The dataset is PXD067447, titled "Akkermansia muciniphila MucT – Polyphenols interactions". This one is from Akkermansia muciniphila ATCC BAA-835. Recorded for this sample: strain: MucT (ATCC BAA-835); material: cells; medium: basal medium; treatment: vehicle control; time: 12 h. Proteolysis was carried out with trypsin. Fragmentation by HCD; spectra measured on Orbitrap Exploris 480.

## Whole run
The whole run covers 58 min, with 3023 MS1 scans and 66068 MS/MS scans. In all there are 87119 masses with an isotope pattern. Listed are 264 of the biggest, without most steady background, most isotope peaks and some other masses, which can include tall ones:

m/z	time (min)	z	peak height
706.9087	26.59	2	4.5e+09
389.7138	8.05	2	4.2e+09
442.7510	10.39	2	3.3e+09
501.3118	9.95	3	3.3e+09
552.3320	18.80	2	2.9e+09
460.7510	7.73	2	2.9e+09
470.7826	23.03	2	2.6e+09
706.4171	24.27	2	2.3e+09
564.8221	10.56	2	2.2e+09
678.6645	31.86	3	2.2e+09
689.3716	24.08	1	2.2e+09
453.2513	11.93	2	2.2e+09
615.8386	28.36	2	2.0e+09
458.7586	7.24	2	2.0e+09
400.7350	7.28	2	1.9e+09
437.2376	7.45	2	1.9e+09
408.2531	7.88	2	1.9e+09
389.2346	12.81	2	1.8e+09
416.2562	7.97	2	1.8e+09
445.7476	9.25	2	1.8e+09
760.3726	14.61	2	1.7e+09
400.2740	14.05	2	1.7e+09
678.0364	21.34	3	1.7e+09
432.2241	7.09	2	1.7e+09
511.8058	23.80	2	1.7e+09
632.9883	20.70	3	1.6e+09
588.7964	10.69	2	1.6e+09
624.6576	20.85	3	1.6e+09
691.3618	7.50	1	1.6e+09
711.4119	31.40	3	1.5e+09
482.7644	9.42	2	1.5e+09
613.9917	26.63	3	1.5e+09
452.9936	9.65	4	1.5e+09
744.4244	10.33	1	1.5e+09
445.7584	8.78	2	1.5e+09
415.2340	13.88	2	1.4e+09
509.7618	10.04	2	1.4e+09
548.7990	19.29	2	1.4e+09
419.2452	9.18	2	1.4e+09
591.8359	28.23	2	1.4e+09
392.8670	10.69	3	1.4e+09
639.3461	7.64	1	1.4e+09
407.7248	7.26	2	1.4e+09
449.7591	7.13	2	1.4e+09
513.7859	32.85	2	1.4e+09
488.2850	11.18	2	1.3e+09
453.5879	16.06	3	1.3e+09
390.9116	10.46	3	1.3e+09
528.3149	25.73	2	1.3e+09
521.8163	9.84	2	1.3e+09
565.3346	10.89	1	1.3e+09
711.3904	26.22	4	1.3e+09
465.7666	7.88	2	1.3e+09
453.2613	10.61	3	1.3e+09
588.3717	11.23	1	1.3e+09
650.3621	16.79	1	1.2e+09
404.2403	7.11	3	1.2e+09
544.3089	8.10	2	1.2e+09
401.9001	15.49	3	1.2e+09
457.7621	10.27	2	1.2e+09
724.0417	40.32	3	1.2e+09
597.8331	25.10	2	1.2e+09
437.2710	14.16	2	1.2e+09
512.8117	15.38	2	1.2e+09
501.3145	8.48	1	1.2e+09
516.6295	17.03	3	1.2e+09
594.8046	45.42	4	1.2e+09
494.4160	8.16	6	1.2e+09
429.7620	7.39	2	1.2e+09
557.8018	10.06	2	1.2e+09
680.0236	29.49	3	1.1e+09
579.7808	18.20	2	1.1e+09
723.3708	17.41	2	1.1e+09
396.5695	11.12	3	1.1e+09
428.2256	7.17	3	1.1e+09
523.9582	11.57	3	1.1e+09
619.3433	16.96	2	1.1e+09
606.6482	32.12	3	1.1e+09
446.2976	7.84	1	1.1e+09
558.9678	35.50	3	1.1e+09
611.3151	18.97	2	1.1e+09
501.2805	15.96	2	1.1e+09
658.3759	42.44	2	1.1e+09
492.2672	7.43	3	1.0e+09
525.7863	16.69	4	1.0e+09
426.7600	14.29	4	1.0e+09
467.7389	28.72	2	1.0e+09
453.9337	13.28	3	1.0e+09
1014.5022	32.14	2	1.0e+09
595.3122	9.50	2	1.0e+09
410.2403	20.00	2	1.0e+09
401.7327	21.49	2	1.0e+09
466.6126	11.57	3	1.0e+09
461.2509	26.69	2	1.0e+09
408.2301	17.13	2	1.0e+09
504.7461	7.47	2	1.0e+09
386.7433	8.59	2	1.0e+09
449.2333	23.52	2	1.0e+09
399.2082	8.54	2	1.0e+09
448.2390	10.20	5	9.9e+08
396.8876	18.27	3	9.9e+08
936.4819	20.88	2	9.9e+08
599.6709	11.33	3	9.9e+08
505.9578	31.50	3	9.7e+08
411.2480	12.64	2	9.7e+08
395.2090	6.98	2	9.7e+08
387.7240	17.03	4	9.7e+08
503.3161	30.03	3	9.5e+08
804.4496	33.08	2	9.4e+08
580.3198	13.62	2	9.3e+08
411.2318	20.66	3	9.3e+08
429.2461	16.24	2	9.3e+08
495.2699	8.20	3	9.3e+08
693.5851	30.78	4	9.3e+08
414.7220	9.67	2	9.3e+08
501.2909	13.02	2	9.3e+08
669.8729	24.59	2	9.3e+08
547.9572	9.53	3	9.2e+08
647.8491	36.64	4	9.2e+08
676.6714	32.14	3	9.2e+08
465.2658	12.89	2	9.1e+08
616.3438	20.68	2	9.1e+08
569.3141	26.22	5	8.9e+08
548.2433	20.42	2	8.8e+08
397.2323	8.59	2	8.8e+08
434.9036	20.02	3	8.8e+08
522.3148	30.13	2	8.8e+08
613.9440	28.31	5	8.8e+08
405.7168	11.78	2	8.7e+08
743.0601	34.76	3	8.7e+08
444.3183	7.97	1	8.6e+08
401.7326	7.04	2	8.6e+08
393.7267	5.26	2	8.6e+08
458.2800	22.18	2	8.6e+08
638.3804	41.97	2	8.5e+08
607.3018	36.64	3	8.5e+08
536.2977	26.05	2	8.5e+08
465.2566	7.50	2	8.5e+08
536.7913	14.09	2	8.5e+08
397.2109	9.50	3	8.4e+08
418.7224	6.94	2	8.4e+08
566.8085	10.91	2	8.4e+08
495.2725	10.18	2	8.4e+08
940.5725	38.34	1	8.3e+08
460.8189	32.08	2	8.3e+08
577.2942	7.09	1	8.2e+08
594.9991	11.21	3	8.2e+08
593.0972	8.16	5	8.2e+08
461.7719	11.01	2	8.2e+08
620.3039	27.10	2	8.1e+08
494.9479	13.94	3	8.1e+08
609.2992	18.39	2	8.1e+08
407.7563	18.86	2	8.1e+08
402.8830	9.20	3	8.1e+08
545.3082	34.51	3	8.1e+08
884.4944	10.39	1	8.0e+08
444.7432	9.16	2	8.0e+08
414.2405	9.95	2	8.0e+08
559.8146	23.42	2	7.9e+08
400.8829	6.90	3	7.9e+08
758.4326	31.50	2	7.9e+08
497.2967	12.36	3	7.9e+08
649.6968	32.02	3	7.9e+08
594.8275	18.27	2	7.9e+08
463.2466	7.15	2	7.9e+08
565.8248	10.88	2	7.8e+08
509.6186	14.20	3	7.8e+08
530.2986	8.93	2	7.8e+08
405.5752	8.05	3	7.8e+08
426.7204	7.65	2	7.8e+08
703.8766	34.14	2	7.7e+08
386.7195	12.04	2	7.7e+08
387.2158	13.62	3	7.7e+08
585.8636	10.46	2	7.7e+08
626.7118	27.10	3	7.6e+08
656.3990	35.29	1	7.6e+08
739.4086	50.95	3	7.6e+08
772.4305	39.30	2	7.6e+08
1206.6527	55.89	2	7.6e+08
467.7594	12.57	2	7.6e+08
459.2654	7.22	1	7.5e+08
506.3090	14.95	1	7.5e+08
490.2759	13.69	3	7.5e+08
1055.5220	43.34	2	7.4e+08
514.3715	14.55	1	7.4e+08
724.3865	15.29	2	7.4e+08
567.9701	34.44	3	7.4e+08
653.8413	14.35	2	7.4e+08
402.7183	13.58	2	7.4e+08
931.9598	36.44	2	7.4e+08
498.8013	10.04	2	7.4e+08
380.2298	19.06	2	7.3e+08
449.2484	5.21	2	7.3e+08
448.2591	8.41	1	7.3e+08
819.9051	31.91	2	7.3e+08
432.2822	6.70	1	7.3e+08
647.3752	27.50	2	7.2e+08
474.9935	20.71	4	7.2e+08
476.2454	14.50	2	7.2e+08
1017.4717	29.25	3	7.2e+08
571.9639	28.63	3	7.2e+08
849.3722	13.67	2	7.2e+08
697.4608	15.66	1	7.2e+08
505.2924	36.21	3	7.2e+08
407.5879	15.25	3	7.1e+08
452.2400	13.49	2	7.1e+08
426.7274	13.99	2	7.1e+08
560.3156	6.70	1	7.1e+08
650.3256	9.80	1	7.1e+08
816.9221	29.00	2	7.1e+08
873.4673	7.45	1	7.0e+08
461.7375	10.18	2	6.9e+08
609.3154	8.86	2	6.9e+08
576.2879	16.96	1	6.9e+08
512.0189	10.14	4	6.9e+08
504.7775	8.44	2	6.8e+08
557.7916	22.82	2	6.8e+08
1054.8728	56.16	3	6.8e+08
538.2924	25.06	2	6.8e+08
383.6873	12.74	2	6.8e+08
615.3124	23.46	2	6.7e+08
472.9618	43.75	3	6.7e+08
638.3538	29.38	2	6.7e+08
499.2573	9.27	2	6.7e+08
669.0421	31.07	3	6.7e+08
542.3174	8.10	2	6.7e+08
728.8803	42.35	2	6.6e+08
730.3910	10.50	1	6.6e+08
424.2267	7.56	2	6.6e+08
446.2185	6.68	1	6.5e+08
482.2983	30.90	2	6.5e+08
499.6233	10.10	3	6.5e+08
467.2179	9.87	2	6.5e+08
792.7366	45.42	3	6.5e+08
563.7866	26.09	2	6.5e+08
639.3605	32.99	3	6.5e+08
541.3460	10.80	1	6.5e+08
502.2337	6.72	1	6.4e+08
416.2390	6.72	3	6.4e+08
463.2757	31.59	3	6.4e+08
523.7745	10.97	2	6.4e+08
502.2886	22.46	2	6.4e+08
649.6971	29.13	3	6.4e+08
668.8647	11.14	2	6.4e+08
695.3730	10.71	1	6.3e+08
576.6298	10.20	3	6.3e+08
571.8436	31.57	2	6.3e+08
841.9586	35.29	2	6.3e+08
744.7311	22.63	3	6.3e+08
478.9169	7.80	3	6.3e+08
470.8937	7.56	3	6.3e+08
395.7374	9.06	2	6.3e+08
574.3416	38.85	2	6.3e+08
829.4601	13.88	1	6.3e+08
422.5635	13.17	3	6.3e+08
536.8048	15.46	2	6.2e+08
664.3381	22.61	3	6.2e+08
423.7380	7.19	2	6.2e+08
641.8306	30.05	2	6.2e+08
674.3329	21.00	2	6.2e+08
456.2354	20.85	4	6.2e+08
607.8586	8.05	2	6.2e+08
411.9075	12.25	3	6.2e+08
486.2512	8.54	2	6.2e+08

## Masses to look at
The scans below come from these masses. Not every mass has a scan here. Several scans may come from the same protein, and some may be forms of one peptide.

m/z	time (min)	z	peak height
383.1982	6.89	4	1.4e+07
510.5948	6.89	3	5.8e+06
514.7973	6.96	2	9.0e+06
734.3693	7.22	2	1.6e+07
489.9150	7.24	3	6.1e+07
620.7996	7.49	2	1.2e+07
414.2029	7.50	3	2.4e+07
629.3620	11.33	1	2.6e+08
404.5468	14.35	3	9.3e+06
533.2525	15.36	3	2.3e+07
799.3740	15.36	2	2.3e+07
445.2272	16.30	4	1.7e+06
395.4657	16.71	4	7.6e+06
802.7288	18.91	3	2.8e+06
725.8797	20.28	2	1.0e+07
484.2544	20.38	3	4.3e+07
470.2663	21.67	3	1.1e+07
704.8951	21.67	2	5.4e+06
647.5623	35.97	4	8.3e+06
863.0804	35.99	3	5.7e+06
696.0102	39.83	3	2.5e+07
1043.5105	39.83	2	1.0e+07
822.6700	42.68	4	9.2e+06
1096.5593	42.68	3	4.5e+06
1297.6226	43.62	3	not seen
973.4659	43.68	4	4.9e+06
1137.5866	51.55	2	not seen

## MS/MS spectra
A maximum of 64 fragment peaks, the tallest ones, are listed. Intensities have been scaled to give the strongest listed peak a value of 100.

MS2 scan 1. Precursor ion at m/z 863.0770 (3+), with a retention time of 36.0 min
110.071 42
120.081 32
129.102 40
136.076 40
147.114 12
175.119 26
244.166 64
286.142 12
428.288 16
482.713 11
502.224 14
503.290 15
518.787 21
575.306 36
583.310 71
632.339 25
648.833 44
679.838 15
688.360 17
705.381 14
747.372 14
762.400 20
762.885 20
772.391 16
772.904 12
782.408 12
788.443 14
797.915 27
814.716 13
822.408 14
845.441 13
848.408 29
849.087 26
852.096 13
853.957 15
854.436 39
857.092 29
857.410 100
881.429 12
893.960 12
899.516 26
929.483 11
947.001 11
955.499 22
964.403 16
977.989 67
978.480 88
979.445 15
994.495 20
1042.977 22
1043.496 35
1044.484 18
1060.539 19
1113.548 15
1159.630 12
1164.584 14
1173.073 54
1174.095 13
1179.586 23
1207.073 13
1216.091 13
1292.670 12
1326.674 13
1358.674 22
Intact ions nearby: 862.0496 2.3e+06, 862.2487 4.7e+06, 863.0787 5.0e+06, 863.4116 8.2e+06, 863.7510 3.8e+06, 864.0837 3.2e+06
Call: NGC(+71.04)RMPAYFTPEFVRDEIASGR
P(correct): 0.35
Could also be: something else (0.65)
Source protein: Phosphomethylpyrimidine synthase (thiC, B2UN46), if the peptide is right
Peaks accounted for: 120.081 F immonium | 136.076 Y immonium | 175.119 y1 | 482.713 b8++ | 502.224 b4 | 503.290 y5 | 575.306 y10++ | 632.339 y6 | 679.838 y12-NH3++ | 688.360 y12++ | 747.372 y7 | 857.410 parent-NH3+++ | 964.403 b8 | 977.989 y17++ | 1042.977 b17++ | 1043.496 y18++ | 1207.073 b21++ | 1358.674 y12-NH3

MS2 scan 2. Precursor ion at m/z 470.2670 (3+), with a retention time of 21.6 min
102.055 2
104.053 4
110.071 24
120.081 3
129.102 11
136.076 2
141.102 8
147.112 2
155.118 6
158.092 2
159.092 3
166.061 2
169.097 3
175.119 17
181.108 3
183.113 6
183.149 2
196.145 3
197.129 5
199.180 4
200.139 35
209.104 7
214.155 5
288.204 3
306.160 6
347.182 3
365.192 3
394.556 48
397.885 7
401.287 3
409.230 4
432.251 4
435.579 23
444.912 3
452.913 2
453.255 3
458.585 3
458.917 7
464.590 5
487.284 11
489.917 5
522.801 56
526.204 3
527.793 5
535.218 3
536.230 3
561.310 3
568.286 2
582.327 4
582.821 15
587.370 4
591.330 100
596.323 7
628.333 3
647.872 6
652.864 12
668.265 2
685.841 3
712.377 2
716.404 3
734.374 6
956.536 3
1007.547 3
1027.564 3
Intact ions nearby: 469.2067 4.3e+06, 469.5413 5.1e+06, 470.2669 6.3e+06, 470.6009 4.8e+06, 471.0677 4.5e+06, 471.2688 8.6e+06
Call: NIHATREWILR
P(correct): 0.99
Could also be: none
Source protein: Phosphomethylpyrimidine synthase (thiC, B2UN46)
Peaks accounted for: 102.055 E immonium | 110.071 H immonium | 158.092 y1-NH3 | 159.092 W immonium | 175.119 y1 | 181.108 HA-CO internal | 200.139 a2 | 209.104 HA internal | 288.204 y2 | 347.182 b3-H2O | 365.192 b3 | 394.556 y9+++ | 401.287 y3 | 432.251 y10+++ | 464.590 parent-NH3+++ | 487.284 y7++ | 522.801 y8++ | 582.327 y9-H2O++ | 582.821 y9-NH3++ | 587.370 y4 | 591.330 y9++ | 647.872 y10++ | 716.404 y5 | 956.536 y7-NH3 | 1027.564 y8-NH3

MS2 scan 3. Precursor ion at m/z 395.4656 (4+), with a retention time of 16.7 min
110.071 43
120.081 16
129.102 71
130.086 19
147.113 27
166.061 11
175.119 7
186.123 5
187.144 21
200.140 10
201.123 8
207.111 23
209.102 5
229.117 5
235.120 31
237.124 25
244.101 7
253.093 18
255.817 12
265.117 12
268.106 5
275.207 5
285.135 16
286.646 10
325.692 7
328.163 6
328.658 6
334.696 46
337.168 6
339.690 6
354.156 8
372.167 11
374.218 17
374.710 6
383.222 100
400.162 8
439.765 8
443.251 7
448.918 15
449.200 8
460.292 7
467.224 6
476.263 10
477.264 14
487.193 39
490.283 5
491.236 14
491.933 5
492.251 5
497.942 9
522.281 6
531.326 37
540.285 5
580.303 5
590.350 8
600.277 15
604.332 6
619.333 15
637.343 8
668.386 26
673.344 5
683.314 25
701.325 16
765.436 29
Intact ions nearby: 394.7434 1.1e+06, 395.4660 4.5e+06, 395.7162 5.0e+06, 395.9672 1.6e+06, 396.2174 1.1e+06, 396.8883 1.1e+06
Call: SFHDLTLPHANAKK
P(correct): 0.99
Could also be: none
Source protein: Phosphomethylpyrimidine synthase (thiC, B2UN46)
Peaks accounted for: 110.071 H immonium | 120.081 F immonium | 129.102 y1-H2O | 130.086 y1-NH3 | 147.113 y1 | 200.140 AK internal | 201.123 DL-CO internal | 207.111 a2 | 209.102 HA internal | 229.117 DL internal | 235.120 PH internal | 244.101 b4++ | 253.093 HD internal | 255.817 y7+++ | 275.207 y2 | 285.135 FH internal | 334.696 y6++ | 354.156 b3-H2O | 372.167 b3 | 374.710 y7-NH3++ | 383.222 y7++ | 400.162 FHD internal | 439.765 y8++ | 443.251 DLTL internal | 448.918 y12+++ | 460.292 y4 | 467.224 HDLT internal | 487.193 b4 | 490.283 y9++ | 491.236 PHANA internal | 497.942 y13+++ | 531.326 y5 | 600.277 b5 | 619.333 PHANAK internal | 668.386 y6 | 683.314 b6-H2O | 701.325 b6 | 765.436 y7

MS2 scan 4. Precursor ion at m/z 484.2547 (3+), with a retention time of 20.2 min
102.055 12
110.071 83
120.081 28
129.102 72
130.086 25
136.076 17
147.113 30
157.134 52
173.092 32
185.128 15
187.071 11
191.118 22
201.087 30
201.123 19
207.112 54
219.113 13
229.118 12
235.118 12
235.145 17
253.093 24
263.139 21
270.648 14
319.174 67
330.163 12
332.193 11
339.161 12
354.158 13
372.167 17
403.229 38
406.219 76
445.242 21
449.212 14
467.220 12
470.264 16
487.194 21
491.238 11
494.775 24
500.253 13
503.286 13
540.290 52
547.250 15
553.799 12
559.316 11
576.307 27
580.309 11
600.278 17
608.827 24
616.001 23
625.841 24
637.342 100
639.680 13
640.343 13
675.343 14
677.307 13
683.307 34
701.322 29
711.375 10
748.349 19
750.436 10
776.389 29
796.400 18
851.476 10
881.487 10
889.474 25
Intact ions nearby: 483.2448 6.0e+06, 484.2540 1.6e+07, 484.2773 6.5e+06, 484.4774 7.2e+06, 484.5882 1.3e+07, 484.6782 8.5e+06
Compared with scan 3, the neutral mass is about 128.09 Da lighter. Shared peaks include that scan's b3, b4, b5, b6 and y1. Shifted by that mass, divided by the ion's charge: that scan's y4 to 332.193 (y3 here), y5 to 403.229 (y4 here), y6 to 540.290 (y5 here), y6++ to 270.648 (y5++ here), y7 to 637.342 (y6 here).
Call: SFHDLTLPHANAK
P(correct): 0.99
Could also be: none
Source protein: Phosphomethylpyrimidine synthase (thiC, B2UN46)
Peaks accounted for: 110.071 H immonium | 120.081 F immonium | 129.102 y1-H2O | 130.086 y1-NH3 | 147.113 y1 | 201.123 y2-NH3 | 207.112 a2 | 229.118 DL internal | 235.118 PH internal | 253.093 HD internal | 270.648 y5++ | 319.174 y6++ | 330.163 DLT internal | 332.193 y3 | 354.158 b3-H2O | 372.167 b3 | 403.229 y4 | 406.219 y11+++ | 487.194 b4 | 491.238 PHANA internal | 540.290 y5 | 600.278 b5 | 608.827 y11++ | 637.342 y6 | 701.322 b6 | 796.400 b7-H2O | 851.476 y8
Further peaks fit a co-eluting peptide: ALADLDKTIKKNPQGLAHDAAVK, 5+, precursor 484.28. Ions: 185.128 b2 | 503.286 y5 | 640.343 y6 | 711.375 y7 | 881.487 y9

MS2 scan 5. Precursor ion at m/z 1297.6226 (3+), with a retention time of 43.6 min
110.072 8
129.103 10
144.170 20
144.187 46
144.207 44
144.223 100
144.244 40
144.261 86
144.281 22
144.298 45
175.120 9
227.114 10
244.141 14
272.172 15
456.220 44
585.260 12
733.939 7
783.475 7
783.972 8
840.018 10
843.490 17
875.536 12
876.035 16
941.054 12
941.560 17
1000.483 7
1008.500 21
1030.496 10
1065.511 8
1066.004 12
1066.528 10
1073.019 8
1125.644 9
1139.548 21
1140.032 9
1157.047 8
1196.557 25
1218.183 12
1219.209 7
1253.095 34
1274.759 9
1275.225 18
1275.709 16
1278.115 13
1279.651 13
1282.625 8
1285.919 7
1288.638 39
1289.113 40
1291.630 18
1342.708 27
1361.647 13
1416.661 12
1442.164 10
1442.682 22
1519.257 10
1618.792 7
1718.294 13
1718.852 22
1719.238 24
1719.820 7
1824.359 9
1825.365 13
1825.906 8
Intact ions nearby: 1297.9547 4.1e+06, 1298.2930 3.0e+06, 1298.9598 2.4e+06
Call: SRPDEAAEALETLTMMPRPSELEAQEGFGPSSMVAR
P(correct): 0.90
Could also be: none
Source protein: Phosphomethylpyrimidine synthase (thiC, B2UN46)
Peaks accounted for: 175.120 y1 | 227.114 b2-NH3 | 244.141 b2 | 456.220 b4 | 585.260 b5 | 1000.483 b18++ | 1008.500 y10 | 1073.019 y20++ | 1157.047 b21++ | 1278.115 b23++ | 1291.630 parent-H2O+++ | 1361.647 y25++ | 1442.164 b26++ | 1718.294 y32++ | 1824.359 y34++

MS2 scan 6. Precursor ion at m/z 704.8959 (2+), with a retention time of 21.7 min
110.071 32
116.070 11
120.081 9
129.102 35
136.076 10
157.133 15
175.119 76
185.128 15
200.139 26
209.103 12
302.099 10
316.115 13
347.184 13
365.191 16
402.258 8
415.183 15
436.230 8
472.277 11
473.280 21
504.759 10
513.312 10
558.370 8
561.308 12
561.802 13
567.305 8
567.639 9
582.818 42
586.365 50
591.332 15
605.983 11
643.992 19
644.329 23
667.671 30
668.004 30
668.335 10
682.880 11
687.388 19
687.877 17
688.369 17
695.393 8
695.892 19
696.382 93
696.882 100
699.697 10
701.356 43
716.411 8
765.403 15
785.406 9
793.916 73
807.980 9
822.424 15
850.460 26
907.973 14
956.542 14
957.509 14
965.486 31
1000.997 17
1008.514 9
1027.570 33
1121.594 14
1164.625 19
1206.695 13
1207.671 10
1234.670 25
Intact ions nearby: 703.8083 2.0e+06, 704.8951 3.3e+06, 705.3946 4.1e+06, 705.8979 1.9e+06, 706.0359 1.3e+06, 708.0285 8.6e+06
The same neutral mass as scan 2, in a different charge state and at about the same time. Shared peaks include that scan's b3, y1, y5 and y9++.
Call: NIHATREWILR
P(correct): 0.99
Could also be: none
Source protein: Phosphomethylpyrimidine synthase (thiC, B2UN46)
Peaks accounted for: 110.071 H immonium | 175.119 y1 | 200.139 a2 | 347.184 b3-H2O | 365.191 b3 | 436.230 b4 | 504.759 b8++ | 582.818 y9-NH3++ | 591.332 y9++ | 695.892 parent-H2O++ | 696.382 parent-NH3++ | 696.882 parent-NH3++ isotope | 716.411 y5 | 822.424 b7 | 956.542 y7-NH3 | 1008.514 b8 | 1027.570 y8-NH3 | 1121.594 b9 | 1164.625 y9-NH3 | 1234.670 b10

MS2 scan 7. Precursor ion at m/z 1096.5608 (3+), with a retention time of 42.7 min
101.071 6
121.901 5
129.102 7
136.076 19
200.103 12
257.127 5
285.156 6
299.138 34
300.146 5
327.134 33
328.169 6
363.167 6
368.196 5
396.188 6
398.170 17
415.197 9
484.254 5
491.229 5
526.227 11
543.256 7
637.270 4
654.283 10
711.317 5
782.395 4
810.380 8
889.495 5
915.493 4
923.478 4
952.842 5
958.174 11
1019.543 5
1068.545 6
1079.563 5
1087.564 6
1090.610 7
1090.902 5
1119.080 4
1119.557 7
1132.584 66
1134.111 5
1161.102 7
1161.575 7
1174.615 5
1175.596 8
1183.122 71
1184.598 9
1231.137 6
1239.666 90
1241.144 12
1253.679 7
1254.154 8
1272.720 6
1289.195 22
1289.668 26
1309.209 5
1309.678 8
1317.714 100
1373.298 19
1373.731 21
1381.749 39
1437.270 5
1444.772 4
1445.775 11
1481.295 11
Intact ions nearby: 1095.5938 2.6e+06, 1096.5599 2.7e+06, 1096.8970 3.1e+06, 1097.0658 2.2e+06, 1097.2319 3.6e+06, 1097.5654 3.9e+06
Call: YYAQQGVITPEMEFVAIRENLGREQAFK
P(correct): 0.90
Could also be: none
Source protein: Phosphomethylpyrimidine synthase (thiC, B2UN46)
Peaks accounted for: 101.071 Q immonium | 129.102 y1-H2O | 136.076 Y immonium | 257.127 QQ internal | 285.156 QGV internal | 299.138 a2 | 327.134 b2 | 398.170 b3 | 491.229 YAQQ internal | 526.227 b4 | 637.270 b5-NH3 | 654.283 b5 | 711.317 b6 | 782.395 a7 | 810.380 b7 | 889.495 y15++ | 923.478 b8 | 1019.543 y17++ | 1090.902 parent-NH3+++ | 1132.584 y19++ | 1161.575 b20-H2O++ | 1174.615 y10-NH3 | 1183.122 y20++ | 1231.137 y21-NH3++ | 1239.666 y21++ | 1289.195 y22++ | 1309.209 y23-NH3++ | 1317.714 y23++ | 1381.749 y24++ | 1437.270 y25-NH3++ | 1445.775 y25++ | 1481.295 y26++

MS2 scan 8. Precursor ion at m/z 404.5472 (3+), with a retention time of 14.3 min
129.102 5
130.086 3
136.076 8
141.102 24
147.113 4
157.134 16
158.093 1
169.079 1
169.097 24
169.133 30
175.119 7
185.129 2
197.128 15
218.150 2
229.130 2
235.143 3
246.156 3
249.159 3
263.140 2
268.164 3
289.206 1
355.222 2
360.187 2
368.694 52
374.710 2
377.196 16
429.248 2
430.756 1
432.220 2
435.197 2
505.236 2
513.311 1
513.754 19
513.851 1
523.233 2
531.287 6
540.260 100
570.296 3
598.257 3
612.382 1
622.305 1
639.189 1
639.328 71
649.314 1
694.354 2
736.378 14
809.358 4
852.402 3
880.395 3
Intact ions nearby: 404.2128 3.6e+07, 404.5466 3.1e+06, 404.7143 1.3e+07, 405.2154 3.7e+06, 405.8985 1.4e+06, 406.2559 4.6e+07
Call: AIYDRYPNAK selected as M+1
P(correct): 0.90
Could also be: none
Source protein: Phosphomethylpyrimidine synthase (thiC, B2UN46)
Peaks accounted for: 129.102 y1-H2O | 130.086 y1-NH3 | 136.076 Y immonium | 147.113 y1 | 157.134 a2 | 185.129 b2 | 218.150 y2 | 374.710 y6++ | 429.248 y4 | 432.220 y7++ | 505.236 y8-NH3++ | 513.754 y8++ | 570.296 y9++

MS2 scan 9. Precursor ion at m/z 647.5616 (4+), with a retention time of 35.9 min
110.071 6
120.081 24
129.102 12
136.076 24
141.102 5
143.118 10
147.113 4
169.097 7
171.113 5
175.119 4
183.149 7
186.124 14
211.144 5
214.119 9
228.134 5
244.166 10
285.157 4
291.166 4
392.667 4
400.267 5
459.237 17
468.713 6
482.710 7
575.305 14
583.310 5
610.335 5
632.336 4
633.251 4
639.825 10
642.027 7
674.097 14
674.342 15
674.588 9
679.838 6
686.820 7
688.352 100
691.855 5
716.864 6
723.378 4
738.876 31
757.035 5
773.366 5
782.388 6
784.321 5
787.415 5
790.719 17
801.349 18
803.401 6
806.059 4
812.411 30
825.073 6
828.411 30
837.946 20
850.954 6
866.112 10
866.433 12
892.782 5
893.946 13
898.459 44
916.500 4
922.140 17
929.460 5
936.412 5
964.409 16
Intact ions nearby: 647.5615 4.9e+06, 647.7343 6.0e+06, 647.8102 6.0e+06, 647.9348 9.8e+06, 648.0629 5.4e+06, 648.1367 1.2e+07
Call: NGC(+71.04)RMPAYFTPEFVRDEIASGR
P(correct): 0.70
Could also be: something else (0.30)
Source protein: Phosphomethylpyrimidine synthase (thiC, B2UN46), if the peptide is right
Peaks accounted for: 120.081 F immonium | 136.076 Y immonium | 141.102 PA-CO internal | 169.097 PA internal | 175.119 y1 | 392.667 b7-NH3++ | 459.237 y12+++ | 482.710 b8++ | 575.305 y10++ | 632.336 y6 | 639.825 y11++ | 679.838 y12-NH3++ | 688.352 y12++ | 738.876 y13++ | 784.321 b7-NH3 | 801.349 b7 | 803.401 y14-H2O++ | 806.059 y20+++ | 812.411 y14++ | 893.946 y15++ | 929.460 y16++ | 936.412 a8 | 964.409 b8

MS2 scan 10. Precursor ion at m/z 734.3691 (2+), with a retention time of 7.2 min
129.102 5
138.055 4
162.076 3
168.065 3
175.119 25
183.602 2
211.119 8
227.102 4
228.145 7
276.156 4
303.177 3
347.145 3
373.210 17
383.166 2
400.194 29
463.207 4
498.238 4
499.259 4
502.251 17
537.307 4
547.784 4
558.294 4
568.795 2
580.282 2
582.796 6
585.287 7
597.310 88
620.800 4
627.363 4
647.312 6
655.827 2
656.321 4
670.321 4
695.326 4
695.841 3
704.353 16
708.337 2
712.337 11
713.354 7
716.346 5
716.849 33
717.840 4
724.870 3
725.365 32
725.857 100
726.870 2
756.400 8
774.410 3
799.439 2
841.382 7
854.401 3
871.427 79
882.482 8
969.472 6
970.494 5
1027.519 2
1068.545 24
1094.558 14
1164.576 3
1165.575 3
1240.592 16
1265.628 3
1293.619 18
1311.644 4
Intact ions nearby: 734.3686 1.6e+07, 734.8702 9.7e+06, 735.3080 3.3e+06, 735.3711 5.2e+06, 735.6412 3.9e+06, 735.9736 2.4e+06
Call: ARGDVKEDVGHER
P(correct): 0.99
Could also be: none
Source protein: Phosphomethylpyrimidine synthase (thiC, B2UN46)
Peaks accounted for: 175.119 y1 | 211.119 b2-NH3 | 228.145 b2 | 383.166 b4-NH3 | 400.194 b4 | 498.238 y4 | 499.259 b5 | 580.282 y5-NH3 | 582.796 b11++ | 597.310 y5 | 620.800 y11++ | 627.363 b6 | 647.312 b12++ | 712.337 y6 | 725.365 parent-H2O++ | 725.857 parent-NH3++ | 756.400 b7 | 841.382 y7 | 854.401 b8-NH3 | 871.427 b8 | 969.472 y8 | 970.494 b9 | 1027.519 b10 | 1068.545 y9 | 1164.576 b11 | 1165.575 b11 isotope | 1240.592 y11 | 1265.628 a12 | 1293.619 b12

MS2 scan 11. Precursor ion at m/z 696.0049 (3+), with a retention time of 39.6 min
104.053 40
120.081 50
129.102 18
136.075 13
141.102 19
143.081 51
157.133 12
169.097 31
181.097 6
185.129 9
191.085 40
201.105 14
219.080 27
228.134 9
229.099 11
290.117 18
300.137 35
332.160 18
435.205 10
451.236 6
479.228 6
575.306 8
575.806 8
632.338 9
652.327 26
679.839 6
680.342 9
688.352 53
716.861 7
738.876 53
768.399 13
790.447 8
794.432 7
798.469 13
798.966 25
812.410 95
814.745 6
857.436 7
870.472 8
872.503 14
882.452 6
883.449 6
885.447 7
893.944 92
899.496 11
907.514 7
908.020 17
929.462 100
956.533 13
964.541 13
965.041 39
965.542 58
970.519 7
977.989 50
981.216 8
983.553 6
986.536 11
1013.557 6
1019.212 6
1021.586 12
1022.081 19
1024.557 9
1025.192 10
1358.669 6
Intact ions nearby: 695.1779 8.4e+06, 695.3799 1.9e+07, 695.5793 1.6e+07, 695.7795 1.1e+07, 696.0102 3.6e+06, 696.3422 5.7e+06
Call: MPAYFTPEFVRDEIASGR
P(correct): 0.90
Could also be: none
Source protein: Phosphomethylpyrimidine synthase (thiC, B2UN46)
Peaks accounted for: 104.053 M immonium | 120.081 F immonium | 136.075 Y immonium | 141.102 PA-CO internal | 157.133 IA-CO internal | 169.097 PA internal | 185.129 IA internal | 201.105 a2 | 229.099 b2 | 300.137 b3 | 332.160 PAY internal | 479.228 PAYF internal | 575.306 y10++ | 575.806 y10++ isotope | 632.338 y6 | 652.327 y17+++ | 679.839 y12-NH3++ | 680.342 y12-NH3++ isotope | 688.352 y12++ | 738.876 y13++ | 812.410 y14++ | 885.447 y8-H2O | 893.944 y15++ | 929.462 y16++ | 977.989 y17++ | 1358.669 y12-NH3

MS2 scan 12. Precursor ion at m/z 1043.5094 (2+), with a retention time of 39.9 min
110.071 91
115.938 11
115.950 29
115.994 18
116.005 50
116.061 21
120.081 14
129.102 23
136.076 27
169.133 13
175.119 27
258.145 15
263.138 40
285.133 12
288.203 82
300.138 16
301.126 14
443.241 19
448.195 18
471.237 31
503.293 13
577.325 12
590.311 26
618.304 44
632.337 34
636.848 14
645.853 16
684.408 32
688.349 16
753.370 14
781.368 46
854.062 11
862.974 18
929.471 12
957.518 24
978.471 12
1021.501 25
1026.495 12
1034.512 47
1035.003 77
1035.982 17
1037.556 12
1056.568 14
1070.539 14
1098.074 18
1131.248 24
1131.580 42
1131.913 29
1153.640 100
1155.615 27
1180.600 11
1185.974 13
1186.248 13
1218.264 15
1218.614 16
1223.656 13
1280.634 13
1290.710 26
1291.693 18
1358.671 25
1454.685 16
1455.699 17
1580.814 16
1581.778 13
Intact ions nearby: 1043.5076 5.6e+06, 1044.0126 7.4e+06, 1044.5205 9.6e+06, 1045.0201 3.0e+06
Same neutral mass as scan 11, in a different charge state and at about the same time. Shared peaks include that scan's b3, y6, y12++ and y16++.
Call: MPAYFTPEFVRDEIASGR
P(correct): 0.90
Could also be: none
Source protein: Phosphomethylpyrimidine synthase (thiC, B2UN46)
Peaks accounted for: 120.081 F immonium | 136.076 Y immonium | 175.119 y1 | 300.138 b3 | 503.293 y5 | 632.337 y6 | 688.349 y12++ | 929.471 y16++ | 1034.512 parent-H2O++ | 1035.003 parent-NH3++ | 1131.580 y10-H2O | 1358.671 y12-NH3 | 1454.685 b12 | 1455.699 b12 isotope

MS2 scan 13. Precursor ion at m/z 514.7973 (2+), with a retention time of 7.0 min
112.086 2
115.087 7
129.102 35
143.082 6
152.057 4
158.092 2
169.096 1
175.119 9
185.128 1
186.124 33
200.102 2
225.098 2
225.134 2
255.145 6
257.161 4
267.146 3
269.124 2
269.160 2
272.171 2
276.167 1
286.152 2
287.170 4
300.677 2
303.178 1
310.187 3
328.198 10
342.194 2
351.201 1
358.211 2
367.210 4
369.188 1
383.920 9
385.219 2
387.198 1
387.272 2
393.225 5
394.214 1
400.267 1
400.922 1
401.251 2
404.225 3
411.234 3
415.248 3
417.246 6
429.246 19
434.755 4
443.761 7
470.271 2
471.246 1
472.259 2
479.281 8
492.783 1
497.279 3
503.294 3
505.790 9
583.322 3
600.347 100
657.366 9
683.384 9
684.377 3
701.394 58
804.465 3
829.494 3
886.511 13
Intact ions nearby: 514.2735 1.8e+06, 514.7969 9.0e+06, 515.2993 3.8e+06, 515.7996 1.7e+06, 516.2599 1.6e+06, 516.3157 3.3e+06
Call: AAGKTPVTQR
P(correct): 0.99
Could also be: none
Source protein: Phosphomethylpyrimidine synthase (thiC, B2UN46)
Peaks accounted for: 112.086 R-NH3 immonium | 115.087 a2 | 143.082 b2 | 158.092 y1-NH3 | 175.119 y1 | 186.124 GK internal | 200.102 b3 | 257.161 AGK internal | 269.160 GKT-H2O internal | 286.152 y2-NH3 | 287.170 GKT internal | 300.677 y5++ | 303.178 y2 | 310.187 b4-H2O | 328.198 b4 | 342.194 y6-H2O++ | 351.201 y6++ | 358.211 AGKT internal | 387.198 y3-NH3 | 401.251 a5 | 404.225 y3 | 411.234 b5-H2O | 415.248 y7++ | 429.246 b5 | 434.755 y8-H2O++ | 443.761 y8++ | 470.271 y9-H2O++ | 479.281 y9++ | 503.294 y4 | 505.790 parent-H2O++ | 583.322 y5-NH3 | 600.347 y5 | 683.384 y6-H2O | 701.394 y6 | 829.494 y7 | 886.511 y8

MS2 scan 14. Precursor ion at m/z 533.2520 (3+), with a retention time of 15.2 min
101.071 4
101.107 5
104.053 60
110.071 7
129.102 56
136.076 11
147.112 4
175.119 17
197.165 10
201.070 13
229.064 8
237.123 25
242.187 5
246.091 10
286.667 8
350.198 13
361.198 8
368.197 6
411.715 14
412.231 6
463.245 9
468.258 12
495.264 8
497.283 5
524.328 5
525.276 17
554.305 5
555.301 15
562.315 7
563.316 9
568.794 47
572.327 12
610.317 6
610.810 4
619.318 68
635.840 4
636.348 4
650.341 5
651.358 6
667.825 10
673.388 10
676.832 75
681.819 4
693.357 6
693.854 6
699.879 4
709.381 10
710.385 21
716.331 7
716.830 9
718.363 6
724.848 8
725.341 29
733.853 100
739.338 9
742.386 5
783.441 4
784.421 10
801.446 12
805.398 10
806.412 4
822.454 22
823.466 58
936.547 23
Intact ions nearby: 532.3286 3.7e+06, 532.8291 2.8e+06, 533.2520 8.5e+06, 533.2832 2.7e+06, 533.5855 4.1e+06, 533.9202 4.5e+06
Call: MNDTSNLSYPGSRR
P(correct): 0.99
Could also be: none
Source protein: Phosphomethylpyrimidine synthase (thiC, B2UN46)
Peaks accounted for: 104.053 M immonium | 136.076 Y immonium | 175.119 y1 | 229.064 b2-NH3 | 246.091 b2 | 286.667 y5++ | 368.197 y6++ | 411.715 y7++ | 468.258 y8++ | 525.276 y9++ | 555.301 y5-NH3 | 568.794 y10++ | 572.327 y5 | 610.317 y11-H2O++ | 610.810 y11-NH3++ | 619.318 y11++ | 667.825 y12-H2O++ | 676.832 y12++ | 718.363 y6-NH3 | 724.848 y13-H2O++ | 725.341 y13-NH3++ | 733.853 y13++ | 805.398 y7-NH3

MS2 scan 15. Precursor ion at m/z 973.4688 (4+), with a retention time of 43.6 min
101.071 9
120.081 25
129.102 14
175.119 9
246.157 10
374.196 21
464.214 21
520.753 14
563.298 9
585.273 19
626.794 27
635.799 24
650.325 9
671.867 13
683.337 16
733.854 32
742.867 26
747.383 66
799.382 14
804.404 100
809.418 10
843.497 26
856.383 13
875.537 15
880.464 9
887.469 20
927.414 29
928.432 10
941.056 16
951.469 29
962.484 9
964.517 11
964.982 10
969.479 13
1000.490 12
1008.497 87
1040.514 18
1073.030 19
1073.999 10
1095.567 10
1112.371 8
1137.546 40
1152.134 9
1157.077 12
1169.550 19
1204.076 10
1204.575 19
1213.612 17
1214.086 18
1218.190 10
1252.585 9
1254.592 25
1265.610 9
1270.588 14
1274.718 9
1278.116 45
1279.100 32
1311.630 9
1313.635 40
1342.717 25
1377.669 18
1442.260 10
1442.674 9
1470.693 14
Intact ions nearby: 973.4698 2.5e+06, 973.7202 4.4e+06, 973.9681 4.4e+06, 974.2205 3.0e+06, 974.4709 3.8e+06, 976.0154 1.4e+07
The same neutral mass as scan 5, at another charge and at about the same time. Recurring here: that scan's b5, b18++, b23++, y1, y10 and y20++.
Call: SRPDEAAEALETLTMMPRPSELEAQEGFGPSSMVAR
P(correct): 0.99
Could also be: none
Source protein: Phosphomethylpyrimidine synthase (thiC, B2UN46)
Peaks accounted for: 101.071 Q immonium | 120.081 F immonium | 175.119 y1 | 246.157 y2 | 374.196 y7++ | 464.214 b9++ | 520.753 b10++ | 563.298 y5 | 585.273 b5 | 626.794 b12-H2O++ | 635.799 b12++ | 650.325 y6 | 683.337 y19+++ | 733.854 b14-H2O++ | 742.867 b14++ | 747.383 y7 | 799.382 b15-H2O++ | 804.404 y8 | 856.383 b8 | 927.414 b9 | 951.469 y9 | 1000.490 b18++ | 1008.497 y10 | 1040.514 b10 | 1073.030 y20++ | 1137.546 y11 | 1169.550 b11 | 1204.076 y22++ | 1204.575 b22-H2O++ | 1252.585 b12-H2O | 1254.592 y23++ | 1265.610 y12 | 1270.588 b12 | 1278.116 b23++ | 1313.635 b24++ | 1377.669 b25++ | 1470.693 b27++

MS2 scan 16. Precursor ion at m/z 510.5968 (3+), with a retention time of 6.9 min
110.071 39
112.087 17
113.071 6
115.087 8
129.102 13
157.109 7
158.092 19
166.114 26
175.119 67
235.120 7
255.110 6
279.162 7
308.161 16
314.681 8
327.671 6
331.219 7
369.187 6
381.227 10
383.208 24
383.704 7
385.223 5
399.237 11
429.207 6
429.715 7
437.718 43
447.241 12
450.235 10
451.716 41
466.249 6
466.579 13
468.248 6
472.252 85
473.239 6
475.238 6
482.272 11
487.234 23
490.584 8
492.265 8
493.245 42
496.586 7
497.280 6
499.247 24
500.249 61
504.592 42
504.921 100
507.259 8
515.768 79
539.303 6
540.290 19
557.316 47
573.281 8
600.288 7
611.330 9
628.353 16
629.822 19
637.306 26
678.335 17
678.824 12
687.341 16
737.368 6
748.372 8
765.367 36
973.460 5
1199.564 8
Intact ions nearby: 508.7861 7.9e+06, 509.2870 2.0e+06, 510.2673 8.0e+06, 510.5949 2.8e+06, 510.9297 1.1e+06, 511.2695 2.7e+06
Call: DRLDHQHAPERR
P(correct): 0.99
Could also be: none
Source protein: Phosphomethylpyrimidine synthase (thiC, B2UN46)
Peaks accounted for: 110.071 H immonium | 112.087 R-NH3 immonium | 157.109 y1-H2O | 158.092 y1-NH3 | 166.114 y2++ | 175.119 y1 | 255.110 b2-NH3 | 279.162 y4++ | 314.681 y5++ | 331.219 y2 | 383.208 y6++ | 385.223 b3 | 447.241 y7++ | 451.716 b7++ | 472.252 a4 | 487.234 b8++ | 500.249 b4 | 504.592 parent-H2O+++ | 504.921 parent-NH3+++ | 507.259 y8-NH3++ | 515.768 y8++ | 539.303 y4-H2O | 540.290 y4-NH3 | 557.316 y4 | 573.281 y9++ | 600.288 b10++ | 611.330 y5-NH3 | 628.353 y5 | 629.822 y10++ | 637.306 b5 | 678.335 b11++ | 737.368 a6 | 765.367 b6 | 973.460 b8 | 1199.564 b10

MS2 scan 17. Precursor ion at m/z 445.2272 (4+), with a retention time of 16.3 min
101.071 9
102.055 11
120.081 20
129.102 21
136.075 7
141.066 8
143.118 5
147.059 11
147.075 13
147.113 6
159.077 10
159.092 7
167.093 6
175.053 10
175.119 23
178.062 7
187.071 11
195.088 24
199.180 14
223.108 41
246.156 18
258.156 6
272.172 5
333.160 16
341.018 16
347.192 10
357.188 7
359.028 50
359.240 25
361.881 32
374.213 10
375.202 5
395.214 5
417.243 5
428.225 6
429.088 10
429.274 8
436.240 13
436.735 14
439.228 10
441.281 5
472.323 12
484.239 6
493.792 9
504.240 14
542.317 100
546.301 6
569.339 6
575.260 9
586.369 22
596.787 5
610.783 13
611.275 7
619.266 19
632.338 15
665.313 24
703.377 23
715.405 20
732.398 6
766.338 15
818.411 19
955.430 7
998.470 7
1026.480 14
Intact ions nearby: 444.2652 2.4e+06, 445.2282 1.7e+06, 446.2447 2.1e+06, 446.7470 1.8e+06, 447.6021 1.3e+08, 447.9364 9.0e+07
Call: GHPSAQWRDNALAQAR
P(correct): 0.90
Could also be: none
Source protein: Phosphomethylpyrimidine synthase (thiC, B2UN46)
Peaks accounted for: 101.071 Q immonium | 159.092 W immonium | 167.093 a2 | 175.119 y1 | 195.088 b2 | 246.156 y2 | 357.188 y3-NH3 | 374.213 y3 | 428.225 y4-NH3 | 575.260 b10++ | 610.783 b11++
Further peaks fit a co-eluting peptide: ACENIIAR, 2+, precursor 445.23. Ions: 175.053 b2 | 359.240 y3 | 472.323 y4 | 586.369 y5 | 715.405 y6

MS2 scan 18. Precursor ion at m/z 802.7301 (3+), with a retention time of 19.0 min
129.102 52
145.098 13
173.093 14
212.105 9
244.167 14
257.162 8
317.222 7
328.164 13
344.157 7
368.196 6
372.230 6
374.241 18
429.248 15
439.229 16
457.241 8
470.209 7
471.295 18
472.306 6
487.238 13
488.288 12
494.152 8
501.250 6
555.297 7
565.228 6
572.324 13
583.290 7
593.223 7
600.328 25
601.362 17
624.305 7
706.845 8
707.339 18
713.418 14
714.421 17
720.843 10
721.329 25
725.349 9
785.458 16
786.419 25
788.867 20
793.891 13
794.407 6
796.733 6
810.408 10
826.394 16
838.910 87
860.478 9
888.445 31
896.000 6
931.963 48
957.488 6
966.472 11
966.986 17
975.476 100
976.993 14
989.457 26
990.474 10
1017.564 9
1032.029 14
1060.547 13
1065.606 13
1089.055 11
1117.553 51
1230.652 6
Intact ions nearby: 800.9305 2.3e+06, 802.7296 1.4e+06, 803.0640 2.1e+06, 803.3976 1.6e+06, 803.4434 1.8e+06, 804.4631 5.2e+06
Call: ATGGGLSSVGGGSSTIKYTTTSSSSR
P(correct): 0.99
Could also be: none
Source protein: Keratin, type II cytoskeletal 6B (KRT6B, P04259, Homo sapiens) (or a close relative), a common contaminant
Peaks accounted for: 145.098 a2 | 173.093 b2 | 212.105 b3-H2O | 344.157 b5 | 429.248 a6 | 439.229 b6-H2O | 457.241 b6 | 624.305 y6 | 707.339 y7-H2O | 725.349 y7 | 796.733 parent-H2O+++ | 810.408 y16++ | 826.394 y8 | 838.910 y17++ | 888.445 y18++ | 931.963 y19++ | 966.472 y20-H2O++ | 975.476 y20++ | 976.993 b22-H2O++ | 989.457 y9 | 1032.029 y21++ | 1060.547 y22++ | 1089.055 y23++ | 1117.553 y10 | 1230.652 y11

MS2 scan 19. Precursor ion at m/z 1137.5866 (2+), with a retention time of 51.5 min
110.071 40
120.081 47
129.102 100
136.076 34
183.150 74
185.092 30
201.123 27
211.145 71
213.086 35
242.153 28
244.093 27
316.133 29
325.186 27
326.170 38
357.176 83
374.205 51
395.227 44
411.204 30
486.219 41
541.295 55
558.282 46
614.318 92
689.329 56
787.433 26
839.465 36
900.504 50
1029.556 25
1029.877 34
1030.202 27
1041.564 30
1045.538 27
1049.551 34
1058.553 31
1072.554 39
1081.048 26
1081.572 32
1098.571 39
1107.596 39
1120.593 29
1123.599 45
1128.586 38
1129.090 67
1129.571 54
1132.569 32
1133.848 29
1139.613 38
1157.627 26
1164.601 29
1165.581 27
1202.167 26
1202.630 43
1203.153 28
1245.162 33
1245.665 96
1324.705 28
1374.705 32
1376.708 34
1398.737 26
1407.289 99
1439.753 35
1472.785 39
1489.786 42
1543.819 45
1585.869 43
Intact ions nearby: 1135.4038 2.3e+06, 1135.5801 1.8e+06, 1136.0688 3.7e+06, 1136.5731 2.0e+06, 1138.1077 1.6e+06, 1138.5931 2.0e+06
Call: not identified

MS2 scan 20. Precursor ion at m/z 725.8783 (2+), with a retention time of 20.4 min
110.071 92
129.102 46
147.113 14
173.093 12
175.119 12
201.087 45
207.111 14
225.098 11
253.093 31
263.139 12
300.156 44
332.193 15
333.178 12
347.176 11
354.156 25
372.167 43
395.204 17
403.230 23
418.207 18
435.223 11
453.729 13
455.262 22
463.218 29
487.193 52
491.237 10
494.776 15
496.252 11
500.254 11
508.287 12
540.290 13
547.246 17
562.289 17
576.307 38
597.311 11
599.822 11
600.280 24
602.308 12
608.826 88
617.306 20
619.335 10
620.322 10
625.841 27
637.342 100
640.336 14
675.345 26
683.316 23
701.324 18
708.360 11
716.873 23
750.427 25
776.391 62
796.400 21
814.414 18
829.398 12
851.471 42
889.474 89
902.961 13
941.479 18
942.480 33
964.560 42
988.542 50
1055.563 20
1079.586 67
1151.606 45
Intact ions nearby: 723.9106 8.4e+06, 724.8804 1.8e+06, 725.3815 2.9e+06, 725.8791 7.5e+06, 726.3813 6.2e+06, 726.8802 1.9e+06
The same neutral mass as scan 4, in a different charge state and at about the same time. Shared peaks include that scan's b6, y1, y3, y4, y5, y6, y8 and y11++.
Call: SFHDLTLPHANAK
P(correct): 0.99
Could also be: none
Source protein: Phosphomethylpyrimidine synthase (thiC, B2UN46)
Peaks accounted for: 110.071 H immonium | 129.102 y1-H2O | 147.113 y1 | 207.111 a2 | 225.098 HD-CO internal | 253.093 HD internal | 332.193 y3 | 354.156 b3-H2O | 372.167 b3 | 403.230 y4 | 487.193 b4 | 491.237 PHANA internal | 540.290 y5 | 599.822 y11-H2O++ | 600.280 b5 | 608.826 y11++ | 617.306 b11++ | 620.322 y6-NH3 | 637.342 y6 | 683.316 b6-H2O | 701.324 b6 | 716.873 parent-H2O++ | 750.427 y7 | 796.400 b7-H2O | 814.414 b7 | 851.471 y8 | 964.560 y9 | 1079.586 y10
Further peaks fit a co-eluting peptide: AEVYVLTKEEGGR, 2+, precursor 725.88. Ions: 175.119 y1 | 201.087 b2 | 300.156 b3 | 418.207 y4 | 463.218 b4 | 547.246 y5 | 562.289 b5 | 675.345 y6 | 776.391 y7 | 889.474 y8 | 988.542 y9 | 1151.606 y10

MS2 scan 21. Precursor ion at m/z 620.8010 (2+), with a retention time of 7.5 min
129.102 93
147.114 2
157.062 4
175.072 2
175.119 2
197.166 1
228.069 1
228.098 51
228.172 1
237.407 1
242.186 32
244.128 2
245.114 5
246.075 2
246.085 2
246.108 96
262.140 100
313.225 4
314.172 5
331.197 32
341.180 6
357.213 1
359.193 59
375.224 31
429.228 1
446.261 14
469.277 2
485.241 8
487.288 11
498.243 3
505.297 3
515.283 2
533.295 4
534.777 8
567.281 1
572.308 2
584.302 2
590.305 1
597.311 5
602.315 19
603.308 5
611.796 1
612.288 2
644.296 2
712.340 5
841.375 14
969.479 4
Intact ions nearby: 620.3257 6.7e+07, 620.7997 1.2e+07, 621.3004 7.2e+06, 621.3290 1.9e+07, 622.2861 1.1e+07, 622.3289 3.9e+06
Against scan 10, the neutral mass is about 227.14 Da lighter. Shared peaks include that scan's y1, y4, y5, y6, y7 and y8. Shifted by that mass: that scan's b8 to 644.296 (b6 here).
Call: GDVKEDVGHER
P(correct): 0.90
Could also be: none
Source protein: Phosphomethylpyrimidine synthase (thiC, B2UN46)
Peaks accounted for: 175.119 y1 | 244.128 a3 | 485.241 y8++ | 498.243 y4 | 534.777 y9++ | 597.311 y5 | 611.796 parent-H2O++ | 612.288 parent-NH3++ | 644.296 b6 | 712.340 y6 | 841.375 y7 | 969.479 y8

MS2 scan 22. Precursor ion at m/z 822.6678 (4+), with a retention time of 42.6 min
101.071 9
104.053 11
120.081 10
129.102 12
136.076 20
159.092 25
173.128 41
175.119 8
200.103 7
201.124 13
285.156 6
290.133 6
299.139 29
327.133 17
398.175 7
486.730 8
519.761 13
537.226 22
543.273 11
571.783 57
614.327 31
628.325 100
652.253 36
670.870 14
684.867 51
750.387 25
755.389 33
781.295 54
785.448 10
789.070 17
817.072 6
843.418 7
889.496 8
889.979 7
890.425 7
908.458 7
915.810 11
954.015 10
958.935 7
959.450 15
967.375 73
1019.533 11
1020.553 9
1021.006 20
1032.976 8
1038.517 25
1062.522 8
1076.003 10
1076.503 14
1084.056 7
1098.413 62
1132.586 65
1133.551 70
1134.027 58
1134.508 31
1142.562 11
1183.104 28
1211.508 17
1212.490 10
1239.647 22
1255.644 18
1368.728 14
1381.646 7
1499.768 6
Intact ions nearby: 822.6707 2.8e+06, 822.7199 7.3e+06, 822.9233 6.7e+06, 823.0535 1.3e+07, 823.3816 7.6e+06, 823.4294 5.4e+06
The same neutral mass as scan 7, in a different charge state and at about the same time. The peaks in common include that scan's b2, b3, y15++, y17++, y19++, y20++ and y21++.
Call: YYAQQGVITPEMEFVAIRENLGREQAFK
P(correct): 0.90
Could also be: none
Source protein: Phosphomethylpyrimidine synthase (thiC, B2UN46)
Peaks accounted for: 101.071 Q immonium | 104.053 M immonium | 120.081 F immonium | 129.102 y1-H2O | 136.076 Y immonium | 285.156 QGV internal | 299.139 a2 | 327.133 b2 | 398.175 b3 | 755.389 y19+++ | 789.070 y20+++ | 889.496 y15++ | 954.015 y16++ | 1019.533 y17++ | 1084.056 y18++ | 1132.586 y19++ | 1183.104 y20++ | 1239.647 y21++ | 1255.644 b22++ | 1381.646 b12
Further peaks fit a co-eluting peptide: TVDSFHRELGLIMWEDCGMAR, 3+, precursor 822.72. Ions: 175.119 y1 | 201.124 b2 | 537.226 y5 | 652.253 y6 | 781.295 y7 | 843.418 b7 | 967.375 y8 | 1098.413 y9 | 1142.562 b10 | 1211.508 y10 | 1368.728 b12 | 1499.768 b13

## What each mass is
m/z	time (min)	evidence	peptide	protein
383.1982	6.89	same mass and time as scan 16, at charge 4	DRLDHQHAPERR	thiC
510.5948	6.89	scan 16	DRLDHQHAPERR	thiC
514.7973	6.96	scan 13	AAGKTPVTQR	thiC
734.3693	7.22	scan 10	ARGDVKEDVGHER	thiC
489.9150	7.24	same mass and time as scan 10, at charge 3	ARGDVKEDVGHER	thiC
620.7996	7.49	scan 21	GDVKEDVGHER	thiC
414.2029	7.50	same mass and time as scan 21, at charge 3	GDVKEDVGHER	thiC
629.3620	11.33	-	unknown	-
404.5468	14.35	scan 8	AIYDRYPNAK selected as M+1	thiC
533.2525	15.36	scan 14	MNDTSNLSYPGSRR	thiC
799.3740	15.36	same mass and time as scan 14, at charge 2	MNDTSNLSYPGSRR	thiC
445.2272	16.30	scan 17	GHPSAQWRDNALAQAR	thiC
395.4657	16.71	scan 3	SFHDLTLPHANAKK	thiC
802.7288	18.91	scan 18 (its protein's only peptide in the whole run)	ATGGGLSSVGGGSSTIKYTTTSSSSR	KRT6B of Homo sapiens (or a close relative), a contaminant (rests on one peptide)
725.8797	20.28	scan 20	SFHDLTLPHANAK	thiC
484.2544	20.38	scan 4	SFHDLTLPHANAK	thiC
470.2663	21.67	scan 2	NIHATREWILR	thiC
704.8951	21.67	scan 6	NIHATREWILR	thiC
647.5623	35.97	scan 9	NGC(+71.04)RMPAYFTPEFVRDEIASGR (uncertain)	thiC, if the peptide is right
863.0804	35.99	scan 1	NGC(+71.04)RMPAYFTPEFVRDEIASGR (only a guess)	thiC, if the peptide is right
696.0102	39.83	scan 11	MPAYFTPEFVRDEIASGR	thiC
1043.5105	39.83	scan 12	MPAYFTPEFVRDEIASGR	thiC
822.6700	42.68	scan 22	YYAQQGVITPEMEFVAIRENLGREQAFK	thiC
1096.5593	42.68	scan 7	YYAQQGVITPEMEFVAIRENLGREQAFK	thiC
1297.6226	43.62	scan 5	SRPDEAAEALETLTMMPRPSELEAQEGFGPSSMVAR	thiC
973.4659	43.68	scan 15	SRPDEAAEALETLTMMPRPSELEAQEGFGPSSMVAR	thiC
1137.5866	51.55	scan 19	unknown	-

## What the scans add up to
- Scans 2, 3, 4, 5, 6, 7, 8, 10, 11, 12, 13, 14, 15, 16, 17, 20, 21 and 22: 13 peptides of Phosphomethylpyrimidine synthase (thiC, B2UN46). These scans cover residues 1-14, 82-94, 98-193, 198-215, 279-289, 533-548 and 568-581 of its 607 residues. Scans 1 and 9 may belong here too.